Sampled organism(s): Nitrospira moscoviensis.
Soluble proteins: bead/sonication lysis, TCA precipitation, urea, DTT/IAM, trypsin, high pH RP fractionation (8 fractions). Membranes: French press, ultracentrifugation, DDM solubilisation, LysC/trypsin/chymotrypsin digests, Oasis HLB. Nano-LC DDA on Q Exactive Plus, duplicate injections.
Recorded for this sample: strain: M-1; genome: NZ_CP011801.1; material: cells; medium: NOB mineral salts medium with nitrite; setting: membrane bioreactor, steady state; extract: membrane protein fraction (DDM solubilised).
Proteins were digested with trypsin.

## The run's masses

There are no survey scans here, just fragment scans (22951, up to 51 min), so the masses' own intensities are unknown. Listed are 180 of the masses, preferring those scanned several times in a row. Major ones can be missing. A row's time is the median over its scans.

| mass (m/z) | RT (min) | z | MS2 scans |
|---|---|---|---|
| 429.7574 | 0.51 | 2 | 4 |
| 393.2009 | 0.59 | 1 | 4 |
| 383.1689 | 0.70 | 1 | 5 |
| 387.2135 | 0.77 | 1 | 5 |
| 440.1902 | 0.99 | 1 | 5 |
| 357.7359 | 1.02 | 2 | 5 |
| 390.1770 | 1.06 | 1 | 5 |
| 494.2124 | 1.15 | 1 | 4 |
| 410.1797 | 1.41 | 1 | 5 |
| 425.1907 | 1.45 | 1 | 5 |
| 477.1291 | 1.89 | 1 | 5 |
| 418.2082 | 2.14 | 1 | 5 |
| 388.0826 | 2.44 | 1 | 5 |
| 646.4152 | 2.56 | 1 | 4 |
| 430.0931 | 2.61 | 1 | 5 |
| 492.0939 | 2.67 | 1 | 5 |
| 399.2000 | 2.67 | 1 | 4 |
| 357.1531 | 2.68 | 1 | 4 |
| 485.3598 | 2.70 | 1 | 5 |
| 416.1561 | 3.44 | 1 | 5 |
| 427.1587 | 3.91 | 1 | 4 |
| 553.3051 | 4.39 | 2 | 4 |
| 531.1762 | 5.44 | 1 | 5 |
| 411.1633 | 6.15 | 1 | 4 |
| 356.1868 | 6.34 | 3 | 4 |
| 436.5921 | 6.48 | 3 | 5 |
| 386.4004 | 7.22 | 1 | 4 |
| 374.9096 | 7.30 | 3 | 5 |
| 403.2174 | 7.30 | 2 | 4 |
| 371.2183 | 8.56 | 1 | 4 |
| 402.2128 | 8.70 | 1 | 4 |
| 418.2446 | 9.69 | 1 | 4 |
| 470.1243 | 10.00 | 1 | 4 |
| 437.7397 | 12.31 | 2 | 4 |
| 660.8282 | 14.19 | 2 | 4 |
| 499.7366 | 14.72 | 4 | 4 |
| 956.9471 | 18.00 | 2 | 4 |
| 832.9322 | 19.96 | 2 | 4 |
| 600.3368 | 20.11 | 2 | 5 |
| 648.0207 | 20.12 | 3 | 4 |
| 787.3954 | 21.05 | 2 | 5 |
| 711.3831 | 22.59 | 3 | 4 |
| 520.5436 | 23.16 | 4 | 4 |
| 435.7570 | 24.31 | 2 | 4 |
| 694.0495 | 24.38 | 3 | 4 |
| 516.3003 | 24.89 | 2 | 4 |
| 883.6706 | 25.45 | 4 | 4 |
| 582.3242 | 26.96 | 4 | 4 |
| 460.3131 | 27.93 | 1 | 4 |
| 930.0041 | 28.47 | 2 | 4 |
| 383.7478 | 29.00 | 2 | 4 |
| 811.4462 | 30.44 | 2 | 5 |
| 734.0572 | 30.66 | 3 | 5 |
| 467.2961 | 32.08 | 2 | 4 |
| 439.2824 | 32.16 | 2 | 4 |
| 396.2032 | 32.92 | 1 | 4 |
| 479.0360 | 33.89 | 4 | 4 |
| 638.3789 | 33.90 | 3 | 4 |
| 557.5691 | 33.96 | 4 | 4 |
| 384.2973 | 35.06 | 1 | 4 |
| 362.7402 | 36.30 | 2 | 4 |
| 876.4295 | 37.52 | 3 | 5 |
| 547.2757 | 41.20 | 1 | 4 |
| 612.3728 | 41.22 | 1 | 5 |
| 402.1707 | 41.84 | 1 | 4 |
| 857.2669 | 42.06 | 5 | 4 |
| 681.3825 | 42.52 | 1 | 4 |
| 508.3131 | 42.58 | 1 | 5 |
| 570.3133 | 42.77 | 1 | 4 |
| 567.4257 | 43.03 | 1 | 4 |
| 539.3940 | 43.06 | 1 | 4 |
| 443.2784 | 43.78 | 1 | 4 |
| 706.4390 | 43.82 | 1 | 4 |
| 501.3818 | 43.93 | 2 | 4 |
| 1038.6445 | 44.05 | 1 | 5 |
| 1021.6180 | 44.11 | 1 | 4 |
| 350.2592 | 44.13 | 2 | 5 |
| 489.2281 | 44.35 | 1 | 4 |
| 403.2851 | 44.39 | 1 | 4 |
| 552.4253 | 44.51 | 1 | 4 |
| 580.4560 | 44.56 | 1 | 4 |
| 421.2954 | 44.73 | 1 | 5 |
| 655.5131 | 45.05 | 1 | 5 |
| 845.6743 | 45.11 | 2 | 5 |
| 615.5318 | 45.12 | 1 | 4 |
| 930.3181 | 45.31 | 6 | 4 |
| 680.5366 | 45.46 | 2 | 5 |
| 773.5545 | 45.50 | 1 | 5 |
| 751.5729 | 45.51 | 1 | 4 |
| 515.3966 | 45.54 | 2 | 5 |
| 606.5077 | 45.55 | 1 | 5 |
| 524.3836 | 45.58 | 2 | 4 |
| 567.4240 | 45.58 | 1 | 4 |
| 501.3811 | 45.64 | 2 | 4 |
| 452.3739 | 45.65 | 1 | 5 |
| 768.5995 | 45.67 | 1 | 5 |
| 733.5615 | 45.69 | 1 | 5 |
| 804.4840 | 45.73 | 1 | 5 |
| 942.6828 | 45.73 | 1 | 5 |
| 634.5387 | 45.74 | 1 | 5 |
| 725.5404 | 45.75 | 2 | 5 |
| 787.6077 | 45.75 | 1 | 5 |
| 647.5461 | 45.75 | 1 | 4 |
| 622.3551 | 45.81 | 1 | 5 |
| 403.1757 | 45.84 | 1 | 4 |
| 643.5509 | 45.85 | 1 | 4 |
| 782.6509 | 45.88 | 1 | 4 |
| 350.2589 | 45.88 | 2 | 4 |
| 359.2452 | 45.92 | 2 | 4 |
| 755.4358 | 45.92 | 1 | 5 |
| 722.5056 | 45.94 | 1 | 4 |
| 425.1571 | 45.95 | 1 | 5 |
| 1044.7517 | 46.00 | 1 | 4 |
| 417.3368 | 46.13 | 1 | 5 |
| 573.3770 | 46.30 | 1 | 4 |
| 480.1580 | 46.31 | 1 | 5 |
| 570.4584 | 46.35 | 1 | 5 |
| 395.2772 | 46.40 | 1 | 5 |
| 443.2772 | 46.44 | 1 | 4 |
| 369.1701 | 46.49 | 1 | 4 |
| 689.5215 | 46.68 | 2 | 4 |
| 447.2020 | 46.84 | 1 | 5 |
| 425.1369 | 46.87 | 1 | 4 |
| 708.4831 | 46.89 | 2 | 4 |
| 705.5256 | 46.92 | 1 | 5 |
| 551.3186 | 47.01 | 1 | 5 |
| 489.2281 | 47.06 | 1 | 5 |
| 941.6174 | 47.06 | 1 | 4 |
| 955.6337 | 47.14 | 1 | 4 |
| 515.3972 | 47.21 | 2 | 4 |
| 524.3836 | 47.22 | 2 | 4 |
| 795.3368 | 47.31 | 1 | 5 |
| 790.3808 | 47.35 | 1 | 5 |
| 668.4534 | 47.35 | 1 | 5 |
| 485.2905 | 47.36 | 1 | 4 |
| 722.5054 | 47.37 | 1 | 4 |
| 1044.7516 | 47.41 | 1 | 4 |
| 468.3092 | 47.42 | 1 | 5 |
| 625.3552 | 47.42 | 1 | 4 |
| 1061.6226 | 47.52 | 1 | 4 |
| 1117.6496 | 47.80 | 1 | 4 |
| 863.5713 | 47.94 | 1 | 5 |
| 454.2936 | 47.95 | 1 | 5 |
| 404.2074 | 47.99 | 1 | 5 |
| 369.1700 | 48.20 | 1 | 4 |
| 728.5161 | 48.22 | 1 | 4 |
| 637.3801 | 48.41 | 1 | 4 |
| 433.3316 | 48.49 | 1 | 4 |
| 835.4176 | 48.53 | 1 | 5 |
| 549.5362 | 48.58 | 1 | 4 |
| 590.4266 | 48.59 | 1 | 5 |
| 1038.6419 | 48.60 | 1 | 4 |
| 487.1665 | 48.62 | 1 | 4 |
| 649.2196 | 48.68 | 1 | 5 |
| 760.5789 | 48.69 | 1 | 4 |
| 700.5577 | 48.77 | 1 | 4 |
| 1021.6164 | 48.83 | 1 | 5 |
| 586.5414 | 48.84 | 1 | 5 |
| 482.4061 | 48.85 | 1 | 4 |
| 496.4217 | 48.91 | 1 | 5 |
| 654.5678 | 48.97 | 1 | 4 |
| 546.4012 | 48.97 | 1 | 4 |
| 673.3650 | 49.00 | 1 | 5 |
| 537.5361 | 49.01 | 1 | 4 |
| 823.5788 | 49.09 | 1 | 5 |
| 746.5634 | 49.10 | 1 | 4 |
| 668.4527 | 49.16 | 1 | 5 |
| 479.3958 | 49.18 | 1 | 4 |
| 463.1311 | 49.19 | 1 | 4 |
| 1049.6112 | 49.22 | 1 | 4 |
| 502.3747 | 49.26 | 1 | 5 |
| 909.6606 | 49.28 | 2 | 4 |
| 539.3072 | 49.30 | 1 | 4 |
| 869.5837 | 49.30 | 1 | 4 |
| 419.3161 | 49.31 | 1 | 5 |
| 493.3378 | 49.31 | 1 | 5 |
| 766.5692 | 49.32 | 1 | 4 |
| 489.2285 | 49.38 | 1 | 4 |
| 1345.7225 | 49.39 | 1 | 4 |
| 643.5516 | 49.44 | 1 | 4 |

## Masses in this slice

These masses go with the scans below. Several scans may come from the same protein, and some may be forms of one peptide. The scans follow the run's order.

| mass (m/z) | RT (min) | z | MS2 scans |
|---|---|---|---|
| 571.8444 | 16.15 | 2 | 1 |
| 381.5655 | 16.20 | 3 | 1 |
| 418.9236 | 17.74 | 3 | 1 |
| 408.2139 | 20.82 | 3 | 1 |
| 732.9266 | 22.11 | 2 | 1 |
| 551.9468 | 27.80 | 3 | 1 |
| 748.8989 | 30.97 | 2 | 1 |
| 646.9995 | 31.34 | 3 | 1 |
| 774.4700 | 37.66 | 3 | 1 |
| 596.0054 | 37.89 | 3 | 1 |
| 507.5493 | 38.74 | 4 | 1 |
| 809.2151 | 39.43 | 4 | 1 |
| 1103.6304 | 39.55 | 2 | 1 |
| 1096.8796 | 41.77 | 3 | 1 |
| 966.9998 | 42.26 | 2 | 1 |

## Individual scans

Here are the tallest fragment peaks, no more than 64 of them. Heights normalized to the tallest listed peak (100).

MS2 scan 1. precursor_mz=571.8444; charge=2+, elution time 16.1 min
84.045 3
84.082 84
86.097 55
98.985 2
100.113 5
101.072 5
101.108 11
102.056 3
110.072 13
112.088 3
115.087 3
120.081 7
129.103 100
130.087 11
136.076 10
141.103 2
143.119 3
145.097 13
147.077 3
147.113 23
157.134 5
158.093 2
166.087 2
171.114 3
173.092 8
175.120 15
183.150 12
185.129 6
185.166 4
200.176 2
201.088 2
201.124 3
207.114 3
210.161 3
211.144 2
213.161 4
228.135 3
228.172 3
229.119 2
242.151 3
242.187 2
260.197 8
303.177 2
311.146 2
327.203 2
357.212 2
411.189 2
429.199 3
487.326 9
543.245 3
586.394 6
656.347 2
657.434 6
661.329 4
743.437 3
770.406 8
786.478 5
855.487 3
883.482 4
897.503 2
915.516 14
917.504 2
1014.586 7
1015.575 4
Ion assignments:
* 147.113 = y1+
* 260.197 = y2+
* 487.326 = y5+
* 586.394 = y6+
* 657.434 = y7+
* 786.478 = y8+
* 915.516 = y9+
* 1014.586 = y10+
* 228.172 = b2+
* 357.212 = b3+
* 770.406 = b8+
* 883.482 = b9+
* 129.103 = y1-H2O+
* 130.087 = y1-NH3+
* 242.187 = y2-H2O+
* 897.503 = y9-H2O+
* 210.161 = b2-H2O+
* 211.144 = b2-NH3+
* 101.108 = a1+
* 200.176 = a2+
* 228.135 = AVG internal
* 327.203 = VGGL internal
* 429.199 = VEEA internal
* 84.045 = Imm-E-H2O
* 84.082 = Imm-K-NH3
* 86.097 = Imm-L/I
* 102.056 = Imm-E
Match: KVEEAVGGLLK (99%)

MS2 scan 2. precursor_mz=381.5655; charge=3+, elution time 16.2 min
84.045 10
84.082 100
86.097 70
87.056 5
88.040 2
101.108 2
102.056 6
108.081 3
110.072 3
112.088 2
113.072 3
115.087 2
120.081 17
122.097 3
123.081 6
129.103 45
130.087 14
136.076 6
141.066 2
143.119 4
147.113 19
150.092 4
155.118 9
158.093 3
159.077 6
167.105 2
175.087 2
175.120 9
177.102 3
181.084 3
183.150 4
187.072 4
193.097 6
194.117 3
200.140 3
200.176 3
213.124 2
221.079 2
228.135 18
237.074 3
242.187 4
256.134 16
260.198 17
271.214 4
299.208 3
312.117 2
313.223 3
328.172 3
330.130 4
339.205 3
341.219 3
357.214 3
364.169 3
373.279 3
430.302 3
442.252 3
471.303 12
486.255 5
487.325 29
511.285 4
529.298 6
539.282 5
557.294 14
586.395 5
Same neutral mass as scan 1, in a different charge state and at about the same time. Recurring here: scan 1's b3+, y1+, y2+, y5+ and y6+.
Ion assignments:
* 147.113 = y1+
* 260.198 = y2+
* 373.279 = y3+
* 430.302 = y4+
* 487.325 = y5+
* 586.395 = y6+
* 357.214 = b3+
* 486.255 = b4+
* 557.294 = b5+
* 442.252 = b9++
* 129.103 = y1-H2O+
* 130.087 = y1-NH3+
* 242.187 = y2-H2O+
* 339.205 = b3-H2O+
* 539.282 = b5-H2O+
* 101.108 = a1+
* 200.176 = a2+
* 529.298 = a5+
* 228.135 = AVG internal
* 330.130 = EEA internal
* 341.219 = GGLL internal
* 84.045 = Imm-E-H2O
* 84.082 = Imm-K-NH3
* 86.097 = Imm-L/I
* 102.056 = Imm-E
Match: KVEEAVGGLLK (99%)

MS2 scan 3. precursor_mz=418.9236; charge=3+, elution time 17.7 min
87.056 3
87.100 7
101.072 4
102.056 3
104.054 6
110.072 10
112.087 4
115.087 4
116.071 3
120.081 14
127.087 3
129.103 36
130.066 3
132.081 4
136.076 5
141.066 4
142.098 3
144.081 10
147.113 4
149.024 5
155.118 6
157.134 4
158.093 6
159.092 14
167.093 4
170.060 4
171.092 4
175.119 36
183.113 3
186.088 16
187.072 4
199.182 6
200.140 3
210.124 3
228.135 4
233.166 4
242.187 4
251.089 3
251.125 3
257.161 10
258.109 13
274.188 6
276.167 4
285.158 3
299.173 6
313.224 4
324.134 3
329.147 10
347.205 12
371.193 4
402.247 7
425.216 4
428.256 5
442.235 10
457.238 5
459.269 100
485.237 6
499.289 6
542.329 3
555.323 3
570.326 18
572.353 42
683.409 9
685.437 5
Ion assignments:
* 175.119 = y1+
* 274.188 = y2+
* 402.247 = y3+
* 459.269 = y4+
* 572.353 = y5+
* 685.437 = y6+
* 242.187 = b2+
* 313.224 = b3+
* 428.256 = b4+
* 499.289 = b5+
* 570.326 = b6+
* 683.409 = b7+
* 158.093 = y1-NH3+
* 257.161 = y2-NH3+
* 555.323 = y5-NH3+
* 542.329 = a6+
* 186.088 = GQ internal
* 187.072 = AD internal
* 200.140 = KA internal
* 228.135 = QV internal
* 258.109 = ADA internal
* 285.158 = GQV internal
* 299.173 = IGQ internal
* 329.147 = ADAA internal
* 371.193 = DAAL internal
* 101.072 = Imm-Q
* 112.087 = Imm-R-NH3
Match: LKADAALIGQVR (98%)

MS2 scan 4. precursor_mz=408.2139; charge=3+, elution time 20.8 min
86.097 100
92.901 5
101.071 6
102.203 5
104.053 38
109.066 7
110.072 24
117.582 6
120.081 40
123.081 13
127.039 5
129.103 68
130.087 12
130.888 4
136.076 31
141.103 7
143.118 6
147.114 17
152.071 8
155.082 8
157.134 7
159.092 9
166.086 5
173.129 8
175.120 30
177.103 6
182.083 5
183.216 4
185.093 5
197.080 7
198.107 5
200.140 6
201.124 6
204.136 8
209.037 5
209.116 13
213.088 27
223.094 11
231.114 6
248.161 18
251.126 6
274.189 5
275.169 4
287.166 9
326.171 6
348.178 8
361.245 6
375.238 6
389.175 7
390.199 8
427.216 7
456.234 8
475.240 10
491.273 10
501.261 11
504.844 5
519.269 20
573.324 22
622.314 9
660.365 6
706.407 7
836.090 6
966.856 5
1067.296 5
Ion assignments:
* 147.114 = y1+
* 248.161 = y2+
* 361.245 = y3+
* 573.324 = y5+
* 287.166 = y5++
* 519.269 = b5+
* 129.103 = y1-H2O+
* 130.087 = y1-NH3+
* 501.261 = b5-H2O+
* 491.273 = a5+
* 326.171 = PDL internal
* 86.097 = Imm-L/I
* 104.053 = Imm-M
* 120.081 = Imm-F
Match: GRGFTMPDLTK (90%)

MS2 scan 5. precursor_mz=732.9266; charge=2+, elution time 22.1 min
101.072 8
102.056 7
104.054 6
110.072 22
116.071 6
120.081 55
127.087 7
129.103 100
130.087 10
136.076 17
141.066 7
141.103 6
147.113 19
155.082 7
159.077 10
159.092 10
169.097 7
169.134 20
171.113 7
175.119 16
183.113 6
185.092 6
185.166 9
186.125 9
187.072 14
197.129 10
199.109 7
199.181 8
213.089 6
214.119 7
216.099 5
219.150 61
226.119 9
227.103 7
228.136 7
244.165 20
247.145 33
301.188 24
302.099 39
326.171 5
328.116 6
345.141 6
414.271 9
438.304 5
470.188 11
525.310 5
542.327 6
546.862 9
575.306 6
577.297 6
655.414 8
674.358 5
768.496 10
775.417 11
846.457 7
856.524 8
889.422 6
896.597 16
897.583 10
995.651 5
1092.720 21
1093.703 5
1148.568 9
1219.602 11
Ion assignments:
* 147.113 = y1+
* 244.165 = y2+
* 301.188 = y3+
* 414.271 = y4+
* 542.327 = y5+
* 655.414 = y6+
* 768.496 = y7+
* 896.597 = y8+
* 995.651 = y9+
* 1092.720 = y10+
* 546.862 = y10++
* 187.072 = b2+
* 302.099 = b3+
* 470.188 = b5+
* 129.103 = y1-H2O+
* 130.087 = y1-NH3+
* 525.310 = y5-NH3+
* 159.077 = a2+
* 101.072 = Imm-Q
Match: ADDAPVKLIQIGPK (99%)

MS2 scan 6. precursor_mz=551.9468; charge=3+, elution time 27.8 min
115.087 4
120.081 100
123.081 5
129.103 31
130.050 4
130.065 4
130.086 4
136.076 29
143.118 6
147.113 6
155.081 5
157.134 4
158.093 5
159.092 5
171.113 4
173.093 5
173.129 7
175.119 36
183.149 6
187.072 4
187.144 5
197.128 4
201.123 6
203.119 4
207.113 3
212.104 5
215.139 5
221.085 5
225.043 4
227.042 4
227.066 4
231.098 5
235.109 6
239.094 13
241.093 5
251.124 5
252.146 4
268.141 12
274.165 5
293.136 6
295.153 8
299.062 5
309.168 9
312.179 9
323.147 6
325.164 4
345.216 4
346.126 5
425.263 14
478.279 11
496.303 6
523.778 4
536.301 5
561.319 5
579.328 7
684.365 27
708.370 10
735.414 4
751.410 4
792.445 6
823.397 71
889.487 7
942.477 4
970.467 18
Ion assignments:
* 175.119 = y1+
* 312.179 = y2+
* 425.263 = y3+
* 496.303 = y4+
* 684.365 = y6+
* 268.141 = b2+
* 478.279 = b4+
* 579.328 = b5+
* 708.370 = b6+
* 823.397 = b7+
* 970.467 = b8+
* 158.093 = y1-NH3+
* 295.153 = y2-NH3+
* 536.301 = y5-NH3+
* 561.319 = b5-H2O+
* 942.477 = a8+
* 187.144 = IT-CO internal
* 197.128 = IT-H2O internal
* 215.139 = IT internal
* 231.098 = TE internal
* 346.126 = TED internal
* 120.081 = Imm-F
Match: (pyro)-QRPITEDFMGALHR (99%)

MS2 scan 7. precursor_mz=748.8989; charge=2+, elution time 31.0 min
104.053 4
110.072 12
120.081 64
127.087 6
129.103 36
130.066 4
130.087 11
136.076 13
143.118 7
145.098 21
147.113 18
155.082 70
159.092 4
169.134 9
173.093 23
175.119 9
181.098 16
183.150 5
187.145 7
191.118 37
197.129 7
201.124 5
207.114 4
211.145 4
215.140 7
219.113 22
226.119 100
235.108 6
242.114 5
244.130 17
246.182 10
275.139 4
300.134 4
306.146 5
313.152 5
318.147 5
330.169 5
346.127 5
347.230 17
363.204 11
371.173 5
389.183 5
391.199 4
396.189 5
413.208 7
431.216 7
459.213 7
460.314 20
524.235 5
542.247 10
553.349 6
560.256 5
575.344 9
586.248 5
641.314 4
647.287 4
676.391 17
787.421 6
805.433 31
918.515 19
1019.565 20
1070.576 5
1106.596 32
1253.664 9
Ion assignments:
* 147.113 = y1+
* 246.182 = y2+
* 347.230 = y3+
* 460.314 = y4+
* 575.344 = y5+
* 676.391 = y6+
* 805.433 = y7+
* 918.515 = y8+
* 1019.565 = y9+
* 1106.596 = y10+
* 1253.664 = y11+
* 173.093 = b2+
* 244.130 = b3+
* 391.199 = b4+
* 129.103 = y1-H2O+
* 130.087 = y1-NH3+
* 787.421 = y7-H2O+
* 155.082 = b2-H2O+
* 226.119 = b3-H2O+
* 145.098 = a2+
* 363.204 = a4+
* 187.145 = TI-CO internal
* 191.118 = AF-CO internal
* 197.129 = TI-H2O internal
* 201.124 = TV internal
* 207.114 = FS-CO internal
* 215.140 = TI internal
* 219.113 = AF internal
* 235.108 = FS internal
* 306.146 = AFS internal
* 330.169 = TDL internal
* 346.127 = ETD internal
* 431.216 = STIE internal
* 459.213 = IETD internal
* 120.081 = Imm-F
Match: ATAFSTIETDLTVK (99%)

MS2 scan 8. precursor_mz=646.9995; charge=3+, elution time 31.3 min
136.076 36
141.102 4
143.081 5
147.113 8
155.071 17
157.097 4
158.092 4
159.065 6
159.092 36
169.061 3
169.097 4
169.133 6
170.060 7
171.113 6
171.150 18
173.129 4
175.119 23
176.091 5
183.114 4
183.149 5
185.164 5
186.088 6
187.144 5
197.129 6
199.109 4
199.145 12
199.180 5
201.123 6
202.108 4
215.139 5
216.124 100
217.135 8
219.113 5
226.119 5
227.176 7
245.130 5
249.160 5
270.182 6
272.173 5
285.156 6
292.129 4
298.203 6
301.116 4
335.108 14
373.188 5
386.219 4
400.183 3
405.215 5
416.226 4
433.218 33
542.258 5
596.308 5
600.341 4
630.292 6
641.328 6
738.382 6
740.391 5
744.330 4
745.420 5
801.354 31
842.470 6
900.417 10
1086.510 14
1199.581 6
Ion assignments:
* 175.119 = y1+
* 630.292 = y4+
* 744.330 = y5+
* 801.354 = y6+
* 900.417 = y7+
* 1086.510 = y8+
* 1199.581 = y9+
* 199.145 = b2+
* 270.182 = b3+
* 641.328 = b7+
* 740.391 = b8+
* 158.092 = y1-NH3+
* 171.150 = a2+
* 285.156 = GQV internal
* 301.116 = DGQ internal
* 400.183 = DGQV internal
* 136.076 = Imm-Y
* 159.092 = Imm-W
Match: VVAADGQVLWVGNYYER (99%)

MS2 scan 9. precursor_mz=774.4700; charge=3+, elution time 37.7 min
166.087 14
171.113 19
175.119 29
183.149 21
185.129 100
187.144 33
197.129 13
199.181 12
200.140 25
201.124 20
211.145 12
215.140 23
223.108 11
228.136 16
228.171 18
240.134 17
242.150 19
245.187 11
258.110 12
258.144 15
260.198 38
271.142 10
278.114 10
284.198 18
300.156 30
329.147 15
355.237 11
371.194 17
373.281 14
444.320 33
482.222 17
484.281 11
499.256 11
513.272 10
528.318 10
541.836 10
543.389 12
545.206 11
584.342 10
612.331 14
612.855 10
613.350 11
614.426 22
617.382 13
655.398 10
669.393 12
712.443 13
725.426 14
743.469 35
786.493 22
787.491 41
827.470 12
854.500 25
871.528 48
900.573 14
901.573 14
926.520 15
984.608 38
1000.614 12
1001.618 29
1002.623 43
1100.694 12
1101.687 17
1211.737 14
Ion assignments:
* 260.198 = y2+
* 373.281 = y3+
* 187.144 = y3++
* 444.320 = y4+
* 543.389 = y5+
* 614.426 = y6+
* 743.469 = y7+
* 871.528 = y8+
* 984.608 = y9+
* 1211.737 = y11+
* 185.129 = b2+
* 284.198 = b3+
* 584.342 = b6+
* 712.443 = b7+
* 612.855 = b12++
* 669.393 = b13++
* 242.150 = AVA internal
* 271.142 = GVN internal
* 300.156 = IEG internal
* 329.147 = QEA internal
* 355.237 = LLQ internal
* 371.194 = LQE internal
* 484.281 = LLQE internal
Match: IAVKDGKIEGVNLLQEAVAILK (99%)

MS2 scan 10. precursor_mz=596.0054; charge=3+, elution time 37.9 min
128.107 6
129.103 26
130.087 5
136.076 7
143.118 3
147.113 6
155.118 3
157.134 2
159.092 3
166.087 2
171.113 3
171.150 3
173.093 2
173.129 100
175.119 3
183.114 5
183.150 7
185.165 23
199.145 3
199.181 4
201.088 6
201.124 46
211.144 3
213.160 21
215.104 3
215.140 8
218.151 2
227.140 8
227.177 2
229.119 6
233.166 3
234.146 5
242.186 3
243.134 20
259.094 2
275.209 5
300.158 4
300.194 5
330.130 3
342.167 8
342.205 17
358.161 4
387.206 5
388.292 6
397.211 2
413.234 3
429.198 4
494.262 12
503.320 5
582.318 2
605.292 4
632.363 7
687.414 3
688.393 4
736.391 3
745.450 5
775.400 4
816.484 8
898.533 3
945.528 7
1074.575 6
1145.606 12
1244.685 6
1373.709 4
Ion assignments:
* 147.113 = y1+
* 275.209 = y2+
* 388.292 = y3+
* 503.320 = y4+
* 632.363 = y5+
* 745.450 = y6+
* 816.484 = y7+
* 945.528 = y8+
* 1074.575 = y9+
* 1145.606 = y10+
* 1244.685 = y11+
* 1373.709 = y12+
* 201.124 = b2+
* 300.194 = b3+
* 129.103 = y1-H2O+
* 130.087 = y1-NH3+
* 183.114 = b2-H2O+
* 173.129 = a2+
* 143.118 = VA-CO internal
* 171.113 = VA internal
* 171.150 = VV-CO internal
* 173.093 = AE-CO internal
* 185.165 = VL-CO internal
* 199.145 = VV internal
* 201.088 = AE internal
* 213.160 = VL internal
* 215.140 = LE-CO internal
* 229.119 = EV internal
* 242.186 = LK internal
* 243.134 = LE internal
* 259.094 = EE internal
* 300.158 = EVA internal
* 330.130 = AEE internal
* 342.205 = VLE internal
* 358.161 = LED internal
* 429.198 = EVAE internal
Match: TVVLEVAEEALEDLKK (90%)

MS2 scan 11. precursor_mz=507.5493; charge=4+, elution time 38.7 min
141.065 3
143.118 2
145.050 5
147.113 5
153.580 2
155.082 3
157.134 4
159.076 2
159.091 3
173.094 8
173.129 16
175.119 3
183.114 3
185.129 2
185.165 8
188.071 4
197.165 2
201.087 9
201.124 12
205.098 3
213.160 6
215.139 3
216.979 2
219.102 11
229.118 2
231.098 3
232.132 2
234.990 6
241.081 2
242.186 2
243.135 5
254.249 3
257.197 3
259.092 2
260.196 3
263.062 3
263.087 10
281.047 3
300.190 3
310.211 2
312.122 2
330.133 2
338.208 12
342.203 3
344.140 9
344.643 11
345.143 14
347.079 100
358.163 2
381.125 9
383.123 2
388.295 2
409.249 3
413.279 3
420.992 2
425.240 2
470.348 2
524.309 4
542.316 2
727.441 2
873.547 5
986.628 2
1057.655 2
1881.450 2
Compared with scan 10, this peptide measures about 241.17 Da heavier. The peaks in common include scan 10's b2+, b3+ and y1+. Moved by the same mass: that scan's y5+ to 873.547 (y7+ here), y6+ to 986.628 (y8+ here), y7+ to 1057.655 (y9+ here).
Ion assignments:
* 147.113 = y1+
* 260.196 = y2+
* 388.295 = y3+
* 873.547 = y7+
* 986.628 = y8+
* 1057.655 = y9+
* 201.124 = b2+
* 300.190 = b3+
* 413.279 = b4+
* 542.316 = b5+
* 242.186 = y2-H2O+
* 183.114 = b2-H2O+
* 524.309 = b5-H2O+
* 173.129 = a2+
Match: TVVLEVAEEALEDLKKLK (99%)

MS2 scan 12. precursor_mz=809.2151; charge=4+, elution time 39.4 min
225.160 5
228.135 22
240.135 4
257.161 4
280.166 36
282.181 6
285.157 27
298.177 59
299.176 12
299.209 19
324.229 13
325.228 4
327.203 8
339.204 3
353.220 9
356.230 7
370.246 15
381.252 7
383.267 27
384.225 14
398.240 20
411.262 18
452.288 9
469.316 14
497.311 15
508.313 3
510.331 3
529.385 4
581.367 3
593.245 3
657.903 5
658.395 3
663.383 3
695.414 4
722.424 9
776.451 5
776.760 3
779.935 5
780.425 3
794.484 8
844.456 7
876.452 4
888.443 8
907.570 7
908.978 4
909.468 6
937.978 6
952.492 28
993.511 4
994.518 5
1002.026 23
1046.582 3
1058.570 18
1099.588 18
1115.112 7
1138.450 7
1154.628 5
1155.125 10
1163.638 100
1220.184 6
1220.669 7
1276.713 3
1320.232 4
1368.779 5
Ion assignments:
* 529.385 = y4+
* 657.903 = y11++
* 722.424 = y12++
* 779.935 = y13++
* 844.456 = y14++
* 908.978 = y15++
* 952.492 = y16++
* 1002.026 = y17++
* 1058.570 = y18++
* 1115.112 = y19++
* 1163.638 = y20++
* 1220.184 = y21++
* 1276.713 = y22++
* 1320.232 = y23++
* 1368.779 = y24++
* 228.135 = b3+
* 327.203 = b4+
* 398.240 = b5+
* 497.311 = b6+
* 794.484 = b9+
* 907.570 = b10+
* 993.511 = y17-NH3++
* 1154.628 = y20-H2O++
* 1155.125 = y20-NH3++
* 663.383 = b8-H2O+
* 299.209 = a4+
* 370.246 = a5+
* 469.316 = a6+
* 280.166 = PSL-H2O internal
* 285.157 = GGVA internal
* 298.177 = PSL internal
* 324.229 = LIP internal
* 411.262 = PSLI internal
* 508.313 = PSLIP internal
* 510.331 = PLLVS internal
Match: LGGVAVPSLIPLLVSEEDEIRQSATEIIRK with an M+1 precursor (99%)

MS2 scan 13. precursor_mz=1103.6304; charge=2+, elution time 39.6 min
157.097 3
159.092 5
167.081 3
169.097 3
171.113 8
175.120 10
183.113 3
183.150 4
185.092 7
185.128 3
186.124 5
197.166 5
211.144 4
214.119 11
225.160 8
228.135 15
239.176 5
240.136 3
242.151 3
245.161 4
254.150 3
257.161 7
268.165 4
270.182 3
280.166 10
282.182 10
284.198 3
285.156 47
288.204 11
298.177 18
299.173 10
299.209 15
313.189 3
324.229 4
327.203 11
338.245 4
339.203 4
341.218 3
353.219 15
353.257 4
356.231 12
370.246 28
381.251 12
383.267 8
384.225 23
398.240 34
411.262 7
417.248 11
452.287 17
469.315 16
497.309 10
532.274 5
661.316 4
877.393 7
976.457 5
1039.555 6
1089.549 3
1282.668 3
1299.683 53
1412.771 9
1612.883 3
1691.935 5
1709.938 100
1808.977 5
Ion assignments:
* 175.120 = y1+
* 288.204 = y2+
* 417.248 = y3+
* 532.274 = y4+
* 661.316 = y5+
* 877.393 = y7+
* 976.457 = y8+
* 1089.549 = y9+
* 1299.683 = y11+
* 1412.771 = y12+
* 1612.883 = y14+
* 1709.938 = y15+
* 171.113 = b2+
* 228.135 = b3+
* 327.203 = b4+
* 398.240 = b5+
* 497.309 = b6+
* 1691.935 = y15-H2O+
* 299.209 = a4+
* 370.246 = a5+
* 469.315 = a6+
* 157.097 = GV internal
* 167.081 = PS-H2O internal
* 183.150 = IP-CO internal
* 185.092 = PS internal
* 211.144 = IP internal
* 214.119 = GGV internal
* 268.165 = AVP internal
* 270.182 = VAV internal
* 280.166 = PSL-H2O internal
* 285.156 = GGVA internal
* 298.177 = PSL internal
* 324.229 = LIP internal
* 411.262 = PSLI internal
Match: LGGVAVPSLIPLLVSEEDEIR (90%)

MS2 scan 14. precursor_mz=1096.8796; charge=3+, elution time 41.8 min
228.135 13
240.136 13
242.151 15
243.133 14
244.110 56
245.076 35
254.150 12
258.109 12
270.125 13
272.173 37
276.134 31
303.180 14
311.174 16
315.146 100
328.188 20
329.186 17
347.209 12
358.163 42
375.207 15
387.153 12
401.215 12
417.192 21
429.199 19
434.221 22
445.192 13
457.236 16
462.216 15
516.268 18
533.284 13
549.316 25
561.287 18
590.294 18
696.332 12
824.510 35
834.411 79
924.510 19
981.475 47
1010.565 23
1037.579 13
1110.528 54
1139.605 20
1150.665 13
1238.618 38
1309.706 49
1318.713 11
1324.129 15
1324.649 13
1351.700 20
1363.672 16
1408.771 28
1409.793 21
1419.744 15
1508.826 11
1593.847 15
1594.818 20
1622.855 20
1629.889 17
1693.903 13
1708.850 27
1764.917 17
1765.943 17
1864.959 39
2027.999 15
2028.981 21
Ion assignments:
* 303.180 = y3+
* 590.294 = y6+
* 834.411 = y8+
* 981.475 = y9+
* 1110.528 = y10+
* 1238.618 = y11+
* 1351.700 = y12+
* 1593.847 = y14+
* 1708.850 = y15+
* 1864.959 = y17+
* 2027.999 = y18+
* 1363.672 = y25++
* 244.110 = b2+
* 315.146 = b3+
* 462.216 = b4+
* 561.287 = b5+
* 434.221 = a4+
* 242.151 = VAA internal
* 258.109 = AAD internal
* 276.134 = GAF internal
* 358.163 = DEL internal
* 375.207 = GAFV internal
* 387.153 = AADE internal
* 429.199 = ADEL internal
Match: WGAFVAADELAQYGVDELLKEFPFGTEGAR with an M+2 precursor (99%)

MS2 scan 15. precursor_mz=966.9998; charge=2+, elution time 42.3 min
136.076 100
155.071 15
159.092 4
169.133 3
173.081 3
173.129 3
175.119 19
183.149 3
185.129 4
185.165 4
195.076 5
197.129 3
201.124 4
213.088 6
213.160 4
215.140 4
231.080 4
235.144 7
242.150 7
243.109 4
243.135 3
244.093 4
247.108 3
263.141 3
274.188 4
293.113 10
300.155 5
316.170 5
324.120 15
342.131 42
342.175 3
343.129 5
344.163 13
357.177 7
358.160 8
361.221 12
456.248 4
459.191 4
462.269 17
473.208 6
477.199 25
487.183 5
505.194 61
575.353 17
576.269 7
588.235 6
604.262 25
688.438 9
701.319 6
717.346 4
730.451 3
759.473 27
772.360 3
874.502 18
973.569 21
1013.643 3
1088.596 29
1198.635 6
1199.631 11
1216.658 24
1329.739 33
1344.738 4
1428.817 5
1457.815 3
Ion assignments:
* 175.119 = y1+
* 274.188 = y2+
* 361.221 = y3+
* 462.269 = y4+
* 575.353 = y5+
* 688.438 = y6+
* 759.473 = y7+
* 874.502 = y8+
* 973.569 = y9+
* 1088.596 = y10+
* 1216.658 = y11+
* 1329.739 = y12+
* 1428.817 = y13+
* 213.088 = b2+
* 342.131 = b3+
* 505.194 = b4+
* 604.262 = b5+
* 717.346 = b6+
* 1198.635 = y11-H2O+
* 1199.631 = y11-NH3+
* 195.076 = b2-H2O+
* 324.120 = b3-H2O+
* 487.183 = b4-H2O+
* 477.199 = a4+
* 576.269 = a5+
* 185.129 = AL internal
* 185.165 = VL-CO internal
* 197.129 = LT-H2O internal
* 213.160 = VL internal
* 215.140 = LT internal
* 235.144 = YV-CO internal
* 242.150 = LQ internal
* 244.093 = QD internal
* 263.141 = YV internal
* 293.113 = EY internal
* 300.155 = DAL internal
* 357.177 = LQD internal
* 456.248 = VLQD internal
* 136.076 = Imm-Y
Match: (pyro)-QTEYVLQDVDALLTSVR (99%)

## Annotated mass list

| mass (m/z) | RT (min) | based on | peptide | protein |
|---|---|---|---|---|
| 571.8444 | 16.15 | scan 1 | KVEEAVGGLLK | AsmA domain-containing protein (A0A0K2G6P0) |
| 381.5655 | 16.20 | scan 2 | KVEEAVGGLLK | AsmA domain-containing protein (A0A0K2G6P0) |
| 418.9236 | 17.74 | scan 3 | LKADAALIGQVR | Lipoprotein (A0A0K2G8H7) |
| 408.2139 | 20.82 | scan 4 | GRGFTMPDLTK | AsmA domain-containing protein (A0A0K2G6P0) |
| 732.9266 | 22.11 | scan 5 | ADDAPVKLIQIGPK | HEAT repeat domain-containing protein (A0A0K2GJ17) |
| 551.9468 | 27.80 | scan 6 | (pyro)-QRPITEDFMGALHR | Lipoprotein (A0A0K2G8H7) |
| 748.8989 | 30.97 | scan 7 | ATAFSTIETDLTVK | AsmA domain-containing protein (A0A0K2G6P0) |
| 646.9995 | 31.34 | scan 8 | VVAADGQVLWVGNYYER | Lipoprotein (A0A0K2G8H7) |
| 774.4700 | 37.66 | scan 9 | IAVKDGKIEGVNLLQEAVAILK | AsmA domain-containing protein (A0A0K2G6P0) |
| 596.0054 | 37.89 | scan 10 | TVVLEVAEEALEDLKK | HEAT repeat domain-containing protein (A0A0K2GJ17) |
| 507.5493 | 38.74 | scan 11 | TVVLEVAEEALEDLKKLK | HEAT repeat domain-containing protein (A0A0K2GJ17) |
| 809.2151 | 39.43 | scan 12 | LGGVAVPSLIPLLVSEEDEIRQSATEIIRK with an M+1 precursor | HEAT repeat domain-containing protein (A0A0K2GJ17) |
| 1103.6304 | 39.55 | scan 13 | LGGVAVPSLIPLLVSEEDEIR | HEAT repeat domain-containing protein (A0A0K2GJ17) |
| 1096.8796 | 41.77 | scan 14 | WGAFVAADELAQYGVDELLKEFPFGTEGAR with an M+2 precursor | Lipoprotein (A0A0K2G8H7) |
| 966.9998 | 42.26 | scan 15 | (pyro)-QTEYVLQDVDALLTSVR | AsmA domain-containing protein (A0A0K2G6P0) |

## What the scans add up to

- Scans 1, 2, 4, 7, 9 and 15: 5 peptides of AsmA domain-containing protein (NITMOv2_0201, A0A0K2G6P0). These scans cover residues 177-193, 359-369, 377-398, 409-422 and 517-527 of its 549 residues.
- Scans 3, 6, 8 and 14: 4 peptides of Lipoprotein (NITMOv2_0841, A0A0K2G8H7). These scans cover residues 149-160 and 184-244 of its 244 residues.
- Scans 5, 10, 11, 12 and 13: 5 peptides of HEAT repeat domain-containing protein (NITMOv2_4495, A0A0K2GJ17). These scans cover residues 2-15, 51-68 and 157-186 of its 235 residues.